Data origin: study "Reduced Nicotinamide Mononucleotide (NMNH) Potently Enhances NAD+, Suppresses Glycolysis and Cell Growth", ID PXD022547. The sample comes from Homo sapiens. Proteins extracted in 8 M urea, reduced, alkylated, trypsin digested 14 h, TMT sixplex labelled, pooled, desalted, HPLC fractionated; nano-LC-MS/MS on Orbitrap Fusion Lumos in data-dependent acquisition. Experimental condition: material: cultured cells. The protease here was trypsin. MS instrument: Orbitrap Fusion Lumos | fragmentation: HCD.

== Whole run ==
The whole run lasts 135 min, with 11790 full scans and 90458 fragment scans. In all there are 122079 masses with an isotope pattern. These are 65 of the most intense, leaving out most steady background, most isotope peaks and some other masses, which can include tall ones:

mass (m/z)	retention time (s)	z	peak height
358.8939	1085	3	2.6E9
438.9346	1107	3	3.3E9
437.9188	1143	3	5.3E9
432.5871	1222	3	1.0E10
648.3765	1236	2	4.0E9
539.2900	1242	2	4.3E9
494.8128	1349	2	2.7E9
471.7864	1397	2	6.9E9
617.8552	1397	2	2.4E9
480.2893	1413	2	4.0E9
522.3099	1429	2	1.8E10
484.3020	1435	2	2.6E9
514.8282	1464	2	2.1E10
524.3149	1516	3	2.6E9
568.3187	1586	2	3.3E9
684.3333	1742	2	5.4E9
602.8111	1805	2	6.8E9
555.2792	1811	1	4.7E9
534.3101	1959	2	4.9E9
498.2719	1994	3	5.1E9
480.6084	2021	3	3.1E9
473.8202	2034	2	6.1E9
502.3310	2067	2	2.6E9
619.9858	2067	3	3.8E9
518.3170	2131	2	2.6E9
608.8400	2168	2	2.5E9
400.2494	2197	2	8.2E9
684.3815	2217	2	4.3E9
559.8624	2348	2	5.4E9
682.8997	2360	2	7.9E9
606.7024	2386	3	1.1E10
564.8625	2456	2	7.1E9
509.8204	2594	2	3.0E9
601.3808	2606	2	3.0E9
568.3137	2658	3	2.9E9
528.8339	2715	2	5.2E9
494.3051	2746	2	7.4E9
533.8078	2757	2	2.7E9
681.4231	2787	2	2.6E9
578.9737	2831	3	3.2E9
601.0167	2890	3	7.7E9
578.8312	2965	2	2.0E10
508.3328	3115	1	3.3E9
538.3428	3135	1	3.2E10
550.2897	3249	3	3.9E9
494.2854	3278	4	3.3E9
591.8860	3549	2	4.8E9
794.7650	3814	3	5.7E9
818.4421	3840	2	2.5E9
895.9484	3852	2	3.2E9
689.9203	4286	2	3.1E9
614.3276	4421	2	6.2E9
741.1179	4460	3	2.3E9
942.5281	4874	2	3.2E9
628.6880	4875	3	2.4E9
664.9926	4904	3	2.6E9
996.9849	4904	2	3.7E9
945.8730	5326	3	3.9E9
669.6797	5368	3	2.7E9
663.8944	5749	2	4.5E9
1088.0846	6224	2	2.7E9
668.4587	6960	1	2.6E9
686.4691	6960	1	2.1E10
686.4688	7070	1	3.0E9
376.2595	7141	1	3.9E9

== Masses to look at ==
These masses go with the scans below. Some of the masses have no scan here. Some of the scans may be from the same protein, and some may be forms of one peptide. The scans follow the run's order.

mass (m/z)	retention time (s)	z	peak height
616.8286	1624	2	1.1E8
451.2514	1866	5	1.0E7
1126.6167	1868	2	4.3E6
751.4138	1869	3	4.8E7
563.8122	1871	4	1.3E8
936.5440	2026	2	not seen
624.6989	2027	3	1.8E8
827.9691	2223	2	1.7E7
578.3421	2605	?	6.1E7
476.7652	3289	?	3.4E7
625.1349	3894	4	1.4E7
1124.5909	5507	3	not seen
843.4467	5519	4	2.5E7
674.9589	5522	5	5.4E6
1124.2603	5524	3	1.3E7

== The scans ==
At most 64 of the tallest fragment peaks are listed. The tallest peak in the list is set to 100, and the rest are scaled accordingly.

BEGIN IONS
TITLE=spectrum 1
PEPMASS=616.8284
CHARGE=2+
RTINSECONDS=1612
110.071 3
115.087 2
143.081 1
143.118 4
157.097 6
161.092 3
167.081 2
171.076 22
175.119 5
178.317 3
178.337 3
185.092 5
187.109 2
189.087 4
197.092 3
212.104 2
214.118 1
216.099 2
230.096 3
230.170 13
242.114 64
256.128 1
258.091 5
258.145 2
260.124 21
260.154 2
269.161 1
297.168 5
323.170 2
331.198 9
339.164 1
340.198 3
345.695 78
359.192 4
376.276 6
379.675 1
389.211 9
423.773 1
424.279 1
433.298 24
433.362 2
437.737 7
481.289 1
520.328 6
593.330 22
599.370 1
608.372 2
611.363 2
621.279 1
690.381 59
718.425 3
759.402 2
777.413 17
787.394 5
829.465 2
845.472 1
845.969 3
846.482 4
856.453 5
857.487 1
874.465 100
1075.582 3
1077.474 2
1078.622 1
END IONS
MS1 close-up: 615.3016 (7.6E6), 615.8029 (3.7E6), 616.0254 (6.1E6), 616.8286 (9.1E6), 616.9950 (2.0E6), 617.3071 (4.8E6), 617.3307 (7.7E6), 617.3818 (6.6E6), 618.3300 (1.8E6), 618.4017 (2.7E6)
Call: TSAVPSPC[Carbamidomethyl]GK[TMT6plex]
Estimated probability: 0.99
Lower-ranked matches: none close
Source protein: Very long-chain specific acyl-CoA dehydrogenase, mitochondrial (ACADVL, P49748)
Peak identities:
  157.097 internal PS-CO
  161.092 a2
  167.081 internal PS-H2O
  171.076 b2-H2O
  185.092 internal PS
  189.087 b2
  230.096 internal PC[Carbamidomethyl]-CO
  230.170 tag ion
  242.114 b3-H2O
  258.091 internal PC[Carbamidomethyl]
  258.145 internal SAV
  260.124 b3
  331.198 a4
  359.192 b4
  376.276 y1
  389.211 y5^2
  433.298 y2
  437.737 y6^2
  593.330 y3
  690.381 y4
  759.402 y5-H2O
  777.413 y5
  856.453 y6-H2O
  874.465 y6

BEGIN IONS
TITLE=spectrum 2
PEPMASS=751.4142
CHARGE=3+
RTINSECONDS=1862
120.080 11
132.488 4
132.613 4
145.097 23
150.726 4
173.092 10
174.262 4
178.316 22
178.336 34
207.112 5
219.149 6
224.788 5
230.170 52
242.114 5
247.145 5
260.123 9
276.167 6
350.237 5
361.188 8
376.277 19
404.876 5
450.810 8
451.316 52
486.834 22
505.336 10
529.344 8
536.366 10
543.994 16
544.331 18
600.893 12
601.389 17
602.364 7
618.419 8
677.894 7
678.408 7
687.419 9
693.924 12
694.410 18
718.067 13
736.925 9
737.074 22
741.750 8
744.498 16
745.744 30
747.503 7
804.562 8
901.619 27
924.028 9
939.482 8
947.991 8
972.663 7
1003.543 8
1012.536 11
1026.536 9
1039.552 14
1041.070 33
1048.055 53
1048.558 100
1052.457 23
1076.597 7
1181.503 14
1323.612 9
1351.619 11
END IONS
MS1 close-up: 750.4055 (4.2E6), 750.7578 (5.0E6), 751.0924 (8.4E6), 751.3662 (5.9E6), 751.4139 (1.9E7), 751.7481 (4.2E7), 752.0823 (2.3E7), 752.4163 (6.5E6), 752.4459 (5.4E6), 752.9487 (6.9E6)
Call: TASFSESRADEVAPAK[TMT6plex]K[TMT6plex]
Estimated probability: 0.99
Lower-ranked matches: none close
Source protein: ATP-citrate synthase (ACLY, P53396)
Peak identities:
  120.080 Imm-F
  145.097 a2
  173.092 b2
  230.170 tag ion
  242.114 b3-H2O
  260.123 b3
  376.277 y1
  451.316 y4^2
  486.834 y5^2
  536.366 y6^2
  600.893 y7^2
  601.389 y7^2 isotope
  693.924 y9^2
  745.744 p-NH3^3
  804.562 y3
  901.619 y4
  972.663 y5
  1052.457 b10
  1181.503 b11
  1323.612 a13
  1351.619 b13

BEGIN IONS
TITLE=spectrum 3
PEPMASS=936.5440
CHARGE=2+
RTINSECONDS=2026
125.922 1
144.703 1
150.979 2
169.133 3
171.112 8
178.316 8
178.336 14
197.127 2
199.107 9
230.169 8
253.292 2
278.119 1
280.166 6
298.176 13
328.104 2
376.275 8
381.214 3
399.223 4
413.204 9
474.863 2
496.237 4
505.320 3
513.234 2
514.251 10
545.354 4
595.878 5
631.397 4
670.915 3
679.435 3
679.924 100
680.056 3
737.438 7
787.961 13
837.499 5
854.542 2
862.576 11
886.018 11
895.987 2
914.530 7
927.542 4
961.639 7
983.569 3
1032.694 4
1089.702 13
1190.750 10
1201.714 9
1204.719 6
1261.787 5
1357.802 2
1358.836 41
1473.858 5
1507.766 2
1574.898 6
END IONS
Call: TPVTDPATGAVK[TMT6plex]EK[TMT6plex]
Estimated probability: 0.99
Lower-ranked matches: none close
Source protein: Very long-chain specific acyl-CoA dehydrogenase, mitochondrial (ACADVL, P49748)
Peak identities:
  169.133 internal PV-CO
  171.112 a2
  197.127 internal PV
  199.107 b2
  230.169 tag ion
  280.166 b3-H2O
  298.176 b3
  376.275 y1
  381.214 b4-H2O
  399.223 b4
  413.204 internal PVTD
  496.237 b5-H2O
  505.320 y2
  514.251 b5
  595.878 y7^2
  631.397 y8^2
  670.915 y9-H2O^2
  679.924 y9^2
  737.438 y10^2
  787.961 y11^2
  837.499 y12^2
  862.576 y3
  886.018 y13^2
  927.542 p-H2O^2
  961.639 y4
  1089.702 y6
  1190.750 y7
  1261.787 y8
  1358.836 y9
  1473.858 y10

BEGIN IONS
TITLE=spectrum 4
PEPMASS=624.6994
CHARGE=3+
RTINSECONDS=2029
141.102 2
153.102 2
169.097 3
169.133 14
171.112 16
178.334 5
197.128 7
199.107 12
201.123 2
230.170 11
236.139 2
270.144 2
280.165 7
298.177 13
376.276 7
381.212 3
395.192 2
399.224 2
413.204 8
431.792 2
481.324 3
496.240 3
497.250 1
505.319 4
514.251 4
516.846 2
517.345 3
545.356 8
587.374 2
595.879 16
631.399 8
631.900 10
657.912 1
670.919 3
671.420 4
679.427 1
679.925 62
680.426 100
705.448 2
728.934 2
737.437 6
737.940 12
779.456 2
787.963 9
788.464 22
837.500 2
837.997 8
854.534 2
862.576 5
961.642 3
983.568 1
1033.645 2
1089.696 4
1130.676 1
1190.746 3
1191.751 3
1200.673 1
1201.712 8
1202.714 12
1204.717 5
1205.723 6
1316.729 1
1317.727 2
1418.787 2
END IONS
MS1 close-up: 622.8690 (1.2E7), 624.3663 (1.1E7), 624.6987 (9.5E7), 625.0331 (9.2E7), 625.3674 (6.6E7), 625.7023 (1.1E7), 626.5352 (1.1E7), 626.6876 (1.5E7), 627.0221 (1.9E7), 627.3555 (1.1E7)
The same neutral mass as scan 3, in a different charge state and at about the same time. The peaks in common include that scan's y6, y7, y7^2, y8^2, y9^2, y10^2, y11^2 and y12^2.
Call: TPVTDPATGAVK[TMT6plex]EK[TMT6plex]
Estimated probability: 0.99
Lower-ranked matches: none close
Source protein: Very long-chain specific acyl-CoA dehydrogenase, mitochondrial (ACADVL, P49748)
Peak identities:
  141.102 internal PA-CO
  169.097 internal PA
  169.133 internal PV-CO
  171.112 a2
  197.128 internal PV
  199.107 b2
  201.123 internal VT
  230.170 tag ion
  270.144 internal PAT
  280.165 b3-H2O
  298.177 b3
  376.276 y1
  381.212 b4-H2O
  399.224 b4
  413.204 internal PVTD
  431.792 y3^2
  481.324 y4^2
  496.240 b5-H2O
  505.319 y2
  514.251 b5
  516.846 y5^2
  545.356 y6^2
  595.879 y7^2
  631.399 y8^2
  631.900 y8^2 isotope
  670.919 y9-H2O^2
  671.420 y9-H2O^2 isotope
  679.925 y9^2
  680.426 y9^2 isotope
  737.437 y10^2
  779.456 y11-NH3^2
  787.963 y11^2
  837.500 y12^2
  862.576 y3
  961.642 y4
  1089.696 y6
  1190.746 y7
  1191.751 y7 isotope

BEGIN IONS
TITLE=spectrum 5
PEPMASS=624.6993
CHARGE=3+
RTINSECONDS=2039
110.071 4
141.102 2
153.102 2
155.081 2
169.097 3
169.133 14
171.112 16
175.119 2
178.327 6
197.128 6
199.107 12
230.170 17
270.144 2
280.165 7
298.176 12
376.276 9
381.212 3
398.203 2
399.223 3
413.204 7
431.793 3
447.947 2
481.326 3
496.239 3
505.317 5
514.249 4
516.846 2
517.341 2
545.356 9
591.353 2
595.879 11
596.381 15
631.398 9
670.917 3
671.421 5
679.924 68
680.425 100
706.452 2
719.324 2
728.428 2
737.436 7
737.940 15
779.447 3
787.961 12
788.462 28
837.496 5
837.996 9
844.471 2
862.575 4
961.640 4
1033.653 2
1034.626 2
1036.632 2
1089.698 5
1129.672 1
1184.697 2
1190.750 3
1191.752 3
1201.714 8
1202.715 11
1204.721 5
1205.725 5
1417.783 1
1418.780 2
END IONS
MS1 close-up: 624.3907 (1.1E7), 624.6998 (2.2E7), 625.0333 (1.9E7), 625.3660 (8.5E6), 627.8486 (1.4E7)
The same precursor as scan 4 and at about the same time. Shared peaks include that scan's y6^2, y7, y7^2, y8^2, y9^2, y10^2, y11^2 and y12^2.
Call: TPVTDPATGAVK[TMT6plex]EK[TMT6plex]
Estimated probability: 0.99
Lower-ranked matches: none close
Source protein: Very long-chain specific acyl-CoA dehydrogenase, mitochondrial (ACADVL, P49748)
Peak identities:
  141.102 internal PA-CO
  169.097 internal PA
  169.133 internal PV-CO
  171.112 a2
  197.128 internal PV
  199.107 b2
  230.170 tag ion
  270.144 internal PAT
  280.165 b3-H2O
  298.176 b3
  376.276 y1
  381.212 b4-H2O
  398.203 internal PATGA
  399.223 b4
  413.204 internal PVTD
  431.793 y3^2
  481.326 y4^2
  496.239 b5-H2O
  505.317 y2
  514.249 b5
  516.846 y5^2
  545.356 y6^2
  595.879 y7^2
  596.381 y7^2 isotope
  631.398 y8^2
  670.917 y9-H2O^2
  671.421 y9-H2O^2 isotope
  679.924 y9^2
  680.425 y9^2 isotope
  728.428 y10-H2O^2
  737.436 y10^2
  779.447 y11-NH3^2
  787.961 y11^2
  837.496 y12^2
  837.996 y12^2 isotope
  862.575 y3
  961.640 y4
  1089.698 y6
  1190.750 y7
  1191.752 y7 isotope

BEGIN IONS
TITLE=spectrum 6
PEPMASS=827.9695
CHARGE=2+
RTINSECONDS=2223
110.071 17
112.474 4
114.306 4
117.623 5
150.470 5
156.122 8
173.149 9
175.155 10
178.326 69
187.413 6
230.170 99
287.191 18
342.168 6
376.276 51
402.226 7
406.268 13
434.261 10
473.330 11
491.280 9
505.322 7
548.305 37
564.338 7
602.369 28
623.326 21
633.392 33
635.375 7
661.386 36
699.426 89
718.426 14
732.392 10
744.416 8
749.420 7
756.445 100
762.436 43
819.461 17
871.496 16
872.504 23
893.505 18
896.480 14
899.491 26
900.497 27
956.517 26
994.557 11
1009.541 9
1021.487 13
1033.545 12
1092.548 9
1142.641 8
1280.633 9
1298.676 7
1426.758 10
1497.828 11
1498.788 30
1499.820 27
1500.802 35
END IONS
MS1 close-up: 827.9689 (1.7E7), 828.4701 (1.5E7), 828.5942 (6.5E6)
Call: [TMT6plex]-GFGGITHGPPEK[TMT6plex]
Estimated probability: 0.99
Lower-ranked matches: none close
Source protein: Very long-chain specific acyl-CoA dehydrogenase, mitochondrial (ACADVL, P49748)
Peak identities:
  110.071 Imm-H
  230.170 tag ion
  287.191 b1
  376.276 y1
  406.268 a2
  434.261 b2
  491.280 b3
  505.322 y2
  548.305 b4
  602.369 y3
  633.392 a5
  661.386 b5
  699.426 y4
  744.416 b6-H2O
  756.445 y5
  762.436 b6
  819.461 p-NH3^2
  871.496 a7
  893.505 y6
  899.491 b7
  900.497 b7 isotope
  956.517 b8
  994.557 y7

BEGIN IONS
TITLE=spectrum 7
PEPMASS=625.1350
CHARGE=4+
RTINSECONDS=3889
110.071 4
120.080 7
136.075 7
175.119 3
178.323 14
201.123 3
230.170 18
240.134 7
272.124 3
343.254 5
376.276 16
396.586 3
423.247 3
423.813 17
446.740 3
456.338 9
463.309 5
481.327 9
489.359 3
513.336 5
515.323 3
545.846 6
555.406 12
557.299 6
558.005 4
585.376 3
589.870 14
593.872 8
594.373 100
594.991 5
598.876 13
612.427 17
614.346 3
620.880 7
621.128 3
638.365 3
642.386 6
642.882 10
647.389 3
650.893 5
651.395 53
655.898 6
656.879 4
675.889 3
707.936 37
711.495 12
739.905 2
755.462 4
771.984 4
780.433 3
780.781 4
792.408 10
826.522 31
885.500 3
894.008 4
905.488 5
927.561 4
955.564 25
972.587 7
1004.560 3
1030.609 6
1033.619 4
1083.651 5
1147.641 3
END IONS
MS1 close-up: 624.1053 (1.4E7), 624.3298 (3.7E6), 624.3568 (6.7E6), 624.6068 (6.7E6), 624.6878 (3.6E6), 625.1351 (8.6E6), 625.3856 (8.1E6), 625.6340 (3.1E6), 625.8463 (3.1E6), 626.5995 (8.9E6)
Call: LLVGVDEK[TMT6plex]LNPEDIK[TMT6plex]K[TMT6plex]
Estimated probability: 0.90
Lower-ranked matches: none close
Source protein: ATP-citrate synthase (ACLY, P53396)
Peak identities:
  230.170 tag ion
  272.124 internal GVD
  376.276 y1
  396.586 y6^3
  423.813 y3^2
  481.327 y4^2
  545.846 y5^2
  589.870 b9-H2O^2
  594.373 y6^2
  598.876 b9^2
  620.880 p-NH3^4
  621.128 p-NH3^4 isotope
  642.386 y7-H2O^2
  642.882 y7-NH3^2
  647.389 b10-NH3^2
  651.395 y7^2
  655.898 b10^2
  707.936 y8^2
  1083.651 b8

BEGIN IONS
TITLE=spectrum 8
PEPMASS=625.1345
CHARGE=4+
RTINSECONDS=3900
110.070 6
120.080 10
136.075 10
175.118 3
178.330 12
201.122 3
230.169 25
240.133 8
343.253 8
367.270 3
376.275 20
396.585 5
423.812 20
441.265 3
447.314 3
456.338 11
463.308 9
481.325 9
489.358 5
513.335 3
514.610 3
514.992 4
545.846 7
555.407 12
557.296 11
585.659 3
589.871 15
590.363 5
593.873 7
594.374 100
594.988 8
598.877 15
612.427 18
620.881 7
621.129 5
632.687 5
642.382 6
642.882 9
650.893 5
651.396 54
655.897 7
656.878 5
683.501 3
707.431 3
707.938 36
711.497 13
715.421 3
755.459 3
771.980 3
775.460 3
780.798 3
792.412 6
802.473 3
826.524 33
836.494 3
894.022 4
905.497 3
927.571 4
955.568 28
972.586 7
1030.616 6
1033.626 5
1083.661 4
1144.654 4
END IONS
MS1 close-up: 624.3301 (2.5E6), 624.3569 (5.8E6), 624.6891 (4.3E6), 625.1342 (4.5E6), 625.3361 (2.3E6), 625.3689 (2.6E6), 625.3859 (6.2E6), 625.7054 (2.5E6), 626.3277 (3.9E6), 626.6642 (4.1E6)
The same precursor as scan 7 and at about the same time. The peaks in common include scan 7's y1, y3^2, y4^2, y5^2, y6^2, y6^3, y7^2 and y8^2.
Call: LLVGVDEK[TMT6plex]LNPEDIK[TMT6plex]K[TMT6plex]
Estimated probability: 0.99
Lower-ranked matches: none close
Source protein: ATP-citrate synthase (ACLY, P53396)
Peak identities:
  230.169 tag ion
  367.270 y2^2
  376.275 y1
  396.585 y6^3
  423.812 y3^2
  481.325 y4^2
  545.846 y5^2
  589.871 b9-H2O^2
  590.363 b9-NH3^2
  594.374 y6^2
  598.877 b9^2
  620.881 p-NH3^4
  621.129 p-NH3^4 isotope
  642.882 y7-NH3^2
  651.396 y7^2
  655.897 b10^2
  707.938 y8^2
  715.421 internal DEK[TMT6plex]L
  1083.661 b8

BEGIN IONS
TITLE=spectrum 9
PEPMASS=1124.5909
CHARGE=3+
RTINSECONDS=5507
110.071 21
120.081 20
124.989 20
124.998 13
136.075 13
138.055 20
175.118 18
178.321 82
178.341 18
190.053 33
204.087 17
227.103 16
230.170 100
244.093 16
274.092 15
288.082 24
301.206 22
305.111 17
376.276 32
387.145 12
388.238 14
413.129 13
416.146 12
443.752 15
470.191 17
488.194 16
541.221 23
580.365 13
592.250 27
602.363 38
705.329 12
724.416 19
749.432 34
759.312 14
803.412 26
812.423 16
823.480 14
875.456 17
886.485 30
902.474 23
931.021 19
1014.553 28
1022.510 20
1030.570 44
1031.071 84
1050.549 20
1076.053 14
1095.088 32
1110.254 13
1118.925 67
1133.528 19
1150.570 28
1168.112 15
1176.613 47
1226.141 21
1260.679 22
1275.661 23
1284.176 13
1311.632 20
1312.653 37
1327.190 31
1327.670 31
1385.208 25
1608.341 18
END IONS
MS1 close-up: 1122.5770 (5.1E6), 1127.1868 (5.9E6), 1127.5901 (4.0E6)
Call: [TMT6plex]-ASNTAEVFFDGVRVPSENVLGEVGSGFK[TMT6plex] with an M+1 precursor
Estimated probability: 0.60
Lower-ranked matches: [TMT6plex]-ASNTAEVFFDGVRVPSEN[Deamidated]VLGEVGSGFK[TMT6plex] (0.20)
Either deamidation, or the instrument picked a heavier isotope.
Source protein: Very long-chain specific acyl-CoA dehydrogenase, mitochondrial (ACADVL, P49748), if the peptide is right
Peak identities under the best match:
  120.081 Imm-F
  230.170 tag ion
  301.206 b1
  376.276 y1
  388.238 b2
  580.365 y3
  724.416 y5
  803.412 b6
  812.423 b13^2
  823.480 y6
  902.474 b7
  1030.570 y18^2
  1031.071 y18^2 isotope
  1226.141 y21-H2O^2
  1275.661 y22-H2O^2
  1311.632 b10

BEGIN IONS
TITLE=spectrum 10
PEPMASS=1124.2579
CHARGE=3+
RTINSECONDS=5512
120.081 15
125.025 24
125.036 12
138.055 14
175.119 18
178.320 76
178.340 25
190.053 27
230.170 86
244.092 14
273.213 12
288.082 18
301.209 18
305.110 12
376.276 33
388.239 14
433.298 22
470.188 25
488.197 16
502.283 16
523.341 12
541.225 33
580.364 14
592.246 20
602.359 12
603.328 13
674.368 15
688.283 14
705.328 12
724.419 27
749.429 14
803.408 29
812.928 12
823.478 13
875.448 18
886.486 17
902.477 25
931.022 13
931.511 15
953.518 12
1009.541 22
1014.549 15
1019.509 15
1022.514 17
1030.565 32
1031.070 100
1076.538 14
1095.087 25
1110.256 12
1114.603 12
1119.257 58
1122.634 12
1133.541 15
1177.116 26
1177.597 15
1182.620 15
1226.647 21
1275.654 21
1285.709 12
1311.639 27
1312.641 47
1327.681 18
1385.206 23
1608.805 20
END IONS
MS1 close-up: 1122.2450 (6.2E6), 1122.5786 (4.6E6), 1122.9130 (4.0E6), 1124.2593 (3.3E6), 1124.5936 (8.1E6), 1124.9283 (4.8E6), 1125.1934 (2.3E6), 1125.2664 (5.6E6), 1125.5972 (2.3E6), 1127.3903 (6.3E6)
Call: [TMT6plex]-ASNTAEVFFDGVRVPSENVLGEVGSGFK[TMT6plex]
Estimated probability: 0.99
Lower-ranked matches: none close
Source protein: Very long-chain specific acyl-CoA dehydrogenase, mitochondrial (ACADVL, P49748)
Peak identities:
  120.081 Imm-F
  230.170 tag ion
  273.213 a1
  301.209 b1
  376.276 y1
  388.239 b2
  502.283 b3
  523.341 y2
  580.364 y3
  603.328 b4
  674.368 b5
  724.419 y5
  803.408 b6
  823.478 y6
  902.477 b7
  1009.541 y8
  1030.565 y18^2
  1122.634 y9
  1226.647 y21-NH3^2
  1311.639 b10

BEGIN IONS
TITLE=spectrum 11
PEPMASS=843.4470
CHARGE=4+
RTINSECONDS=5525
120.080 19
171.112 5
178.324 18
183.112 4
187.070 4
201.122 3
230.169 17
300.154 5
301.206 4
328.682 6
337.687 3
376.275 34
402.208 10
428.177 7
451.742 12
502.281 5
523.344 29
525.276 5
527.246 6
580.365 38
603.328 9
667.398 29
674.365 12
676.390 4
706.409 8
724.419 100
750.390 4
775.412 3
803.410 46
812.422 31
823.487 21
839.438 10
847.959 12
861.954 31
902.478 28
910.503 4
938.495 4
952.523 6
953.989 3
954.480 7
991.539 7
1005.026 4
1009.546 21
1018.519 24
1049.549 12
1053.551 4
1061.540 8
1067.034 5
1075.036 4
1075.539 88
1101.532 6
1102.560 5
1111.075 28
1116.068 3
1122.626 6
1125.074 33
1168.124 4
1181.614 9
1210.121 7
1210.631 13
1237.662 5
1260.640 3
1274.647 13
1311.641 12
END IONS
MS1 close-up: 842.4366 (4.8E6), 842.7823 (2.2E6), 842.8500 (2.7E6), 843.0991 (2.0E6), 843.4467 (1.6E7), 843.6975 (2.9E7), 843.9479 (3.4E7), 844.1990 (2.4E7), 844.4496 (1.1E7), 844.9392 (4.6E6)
The same neutral mass as scan 10, at another charge and at about the same time. Shared peaks include that scan's b10, y1, y2, y3, y5, y6, y8 and y9.
Call: [TMT6plex]-ASNTAEVFFDGVRVPSENVLGEVGSGFK[TMT6plex]
Estimated probability: 0.99
Lower-ranked matches: none close
Source protein: Very long-chain specific acyl-CoA dehydrogenase, mitochondrial (ACADVL, P49748)
Peak identities:
  120.080 Imm-F
  171.112 internal LG
  187.070 internal GE
  230.169 tag ion
  300.154 internal AEV
  301.206 b1
  376.275 y1
  428.177 internal PSEN
  502.281 b3
  523.344 y2
  527.246 internal PSENV
  580.365 y3
  603.328 b4
  667.398 y4
  674.365 b5
  706.409 y5-H2O
  724.419 y5
  775.412 a6
  803.410 b6
  812.422 b13^2
  823.487 y6
  861.954 b14^2
  902.478 b7
  952.523 y7
  953.989 b16^2
  991.539 y8-H2O
  1009.546 y8
  1018.519 b17^2
  1049.549 b8
  1067.034 b18-NH3^2
  1075.539 b18^2
  1116.068 b19-H2O^2
  1122.626 y9
  1125.074 b19^2
  1181.614 b20^2
  1210.121 b21^2
  1210.631 b21^2 isotope
  1274.647 b22^2
  1311.641 b10

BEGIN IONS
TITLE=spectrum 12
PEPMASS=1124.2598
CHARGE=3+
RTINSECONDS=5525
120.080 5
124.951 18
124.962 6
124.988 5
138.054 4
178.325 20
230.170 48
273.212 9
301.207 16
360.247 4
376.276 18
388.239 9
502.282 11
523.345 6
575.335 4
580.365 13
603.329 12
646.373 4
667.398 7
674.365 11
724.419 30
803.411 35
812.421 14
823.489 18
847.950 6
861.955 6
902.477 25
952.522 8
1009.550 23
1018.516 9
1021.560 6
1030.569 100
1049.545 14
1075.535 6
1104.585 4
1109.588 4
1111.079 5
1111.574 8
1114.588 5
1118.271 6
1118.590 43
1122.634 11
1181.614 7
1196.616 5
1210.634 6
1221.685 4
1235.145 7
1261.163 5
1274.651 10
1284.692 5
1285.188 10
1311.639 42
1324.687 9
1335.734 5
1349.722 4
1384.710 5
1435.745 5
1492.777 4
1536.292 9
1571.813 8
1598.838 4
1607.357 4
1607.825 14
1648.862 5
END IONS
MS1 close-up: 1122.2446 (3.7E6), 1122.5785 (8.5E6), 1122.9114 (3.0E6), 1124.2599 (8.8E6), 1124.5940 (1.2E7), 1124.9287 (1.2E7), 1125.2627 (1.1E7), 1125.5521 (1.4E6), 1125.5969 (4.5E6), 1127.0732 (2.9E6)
The same neutral mass as scan 11, at another charge and at about the same time. The peaks in common include scan 11's y2, y3, y4, y5, y6, y7, y8 and y9.
Call: [TMT6plex]-ASNTAEVFFDGVRVPSENVLGEVGSGFK[TMT6plex]
Estimated probability: 0.99
Lower-ranked matches: none close
Source protein: Very long-chain specific acyl-CoA dehydrogenase, mitochondrial (ACADVL, P49748)
Peak identities:
  120.080 Imm-F
  230.170 tag ion
  273.212 a1
  301.207 b1
  360.247 a2
  376.276 y1
  388.239 b2
  502.282 b3
  523.345 y2
  575.335 a4
  580.365 y3
  603.329 b4
  646.373 a5
  667.398 y4
  674.365 b5
  724.419 y5
  803.411 b6
  812.421 b13^2
  823.489 y6
  861.955 b14^2
  902.477 b7
  952.522 y7
  1009.550 y8
  1018.516 b17^2
  1021.560 y18-H2O^2
  1030.569 y18^2
  1049.545 b8
  1075.535 b18^2
  1118.590 p-NH3^3
  1122.634 y9
  1181.614 b20^2
  1196.616 b9
  1235.145 y21^2
  1274.651 b22^2
  1284.692 y22^2
  1285.188 y22^2 isotope
  1311.639 b10
  1335.734 y11
  1648.862 y14

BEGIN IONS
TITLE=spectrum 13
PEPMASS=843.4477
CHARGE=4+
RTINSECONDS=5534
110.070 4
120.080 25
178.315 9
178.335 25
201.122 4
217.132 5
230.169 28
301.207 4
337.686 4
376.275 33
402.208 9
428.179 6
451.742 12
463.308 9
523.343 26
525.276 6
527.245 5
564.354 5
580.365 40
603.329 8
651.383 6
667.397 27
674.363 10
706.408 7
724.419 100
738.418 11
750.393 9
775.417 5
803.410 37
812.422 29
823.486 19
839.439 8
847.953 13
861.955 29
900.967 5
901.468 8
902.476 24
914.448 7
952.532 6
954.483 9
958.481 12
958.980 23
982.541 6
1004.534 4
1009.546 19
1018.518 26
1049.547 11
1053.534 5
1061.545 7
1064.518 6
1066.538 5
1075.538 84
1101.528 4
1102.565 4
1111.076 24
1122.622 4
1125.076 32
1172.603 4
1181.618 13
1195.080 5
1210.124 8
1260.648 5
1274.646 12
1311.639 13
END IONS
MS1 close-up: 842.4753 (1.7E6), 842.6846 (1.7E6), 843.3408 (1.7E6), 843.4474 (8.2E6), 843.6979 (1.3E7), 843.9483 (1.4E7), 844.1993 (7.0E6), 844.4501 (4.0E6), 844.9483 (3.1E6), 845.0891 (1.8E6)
Same precursor as scan 11 and at about the same time. Recurring here: scan 11's y1, y2, y3, y4, y5, y6, y7 and y8.
Call: [TMT6plex]-ASNTAEVFFDGVRVPSENVLGEVGSGFK[TMT6plex]
Estimated probability: 0.99
Lower-ranked matches: none close
Source protein: Very long-chain specific acyl-CoA dehydrogenase, mitochondrial (ACADVL, P49748)
Peak identities:
  120.080 Imm-F
  230.169 tag ion
  301.207 b1
  376.275 y1
  428.179 internal PSEN
  523.343 y2
  527.245 internal PSENV
  580.365 y3
  603.329 b4
  667.397 y4
  674.363 b5
  706.408 y5-H2O
  724.419 y5
  775.417 a6
  803.410 b6
  812.422 b13^2
  823.486 y6
  861.955 b14^2
  901.468 b15-H2O^2
  902.476 b7
  952.532 y7
  1009.546 y8
  1018.518 b17^2
  1049.547 b8
  1066.538 b18-H2O^2
  1075.538 b18^2
  1125.076 b19^2
  1172.603 b20-H2O^2
  1181.618 b20^2
  1210.124 b21^2
  1274.646 b22^2
  1311.639 b10
Probable second peptide in the scan: [TMT6plex]-GTYTFDIDK[TMT6plex]WDDPNFNPFSSTSK[TMT6plex]/4 at m/z 843.18, with y2 463.308, y3 564.354, y4 651.383, y5 738.418, b6 914.448, y7 982.541

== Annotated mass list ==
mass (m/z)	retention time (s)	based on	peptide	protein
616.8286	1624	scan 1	TSAVPSPC[Carbamidomethyl]GK[TMT6plex]	ACADVL
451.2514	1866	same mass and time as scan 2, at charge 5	TASFSESRADEVAPAK[TMT6plex]K[TMT6plex]	ACLY
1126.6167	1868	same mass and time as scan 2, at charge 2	TASFSESRADEVAPAK[TMT6plex]K[TMT6plex]	ACLY
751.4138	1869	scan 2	TASFSESRADEVAPAK[TMT6plex]K[TMT6plex]	ACLY
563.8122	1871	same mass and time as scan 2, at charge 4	TASFSESRADEVAPAK[TMT6plex]K[TMT6plex]	ACLY
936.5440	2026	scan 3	TPVTDPATGAVK[TMT6plex]EK[TMT6plex]	ACADVL
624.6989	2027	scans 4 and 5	TPVTDPATGAVK[TMT6plex]EK[TMT6plex]	ACADVL
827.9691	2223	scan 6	[TMT6plex]-GFGGITHGPPEK[TMT6plex]	ACADVL
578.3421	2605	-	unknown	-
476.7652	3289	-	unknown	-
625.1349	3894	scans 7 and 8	LLVGVDEK[TMT6plex]LNPEDIK[TMT6plex]K[TMT6plex]	ACLY
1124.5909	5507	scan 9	[TMT6plex]-ASNTAEVFFDGVRVPSENVLGEVGSGFK[TMT6plex] with an M+1 precursor (uncertain)	ACADVL, if the peptide is right
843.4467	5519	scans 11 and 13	[TMT6plex]-ASNTAEVFFDGVRVPSENVLGEVGSGFK[TMT6plex]	ACADVL
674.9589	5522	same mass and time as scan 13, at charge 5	[TMT6plex]-ASNTAEVFFDGVRVPSENVLGEVGSGFK[TMT6plex]	ACADVL
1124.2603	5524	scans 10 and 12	[TMT6plex]-ASNTAEVFFDGVRVPSENVLGEVGSGFK[TMT6plex]	ACADVL

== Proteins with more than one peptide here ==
- Scans 1, 3, 4, 5, 6, 10, 11, 12 and 13: 4 peptides of Very long-chain specific acyl-CoA dehydrogenase, mitochondrial (ACADVL, P49748). These scans cover residues 230-239, 265-278, 287-298 and 304-331 of its 655 residues. Scan 9 may belong here too.
- Scans 2, 7 and 8: 2 peptides of ATP-citrate synthase (ACLY, P53396). These scans cover residues 152-167 and 453-469 of its 1101 residues.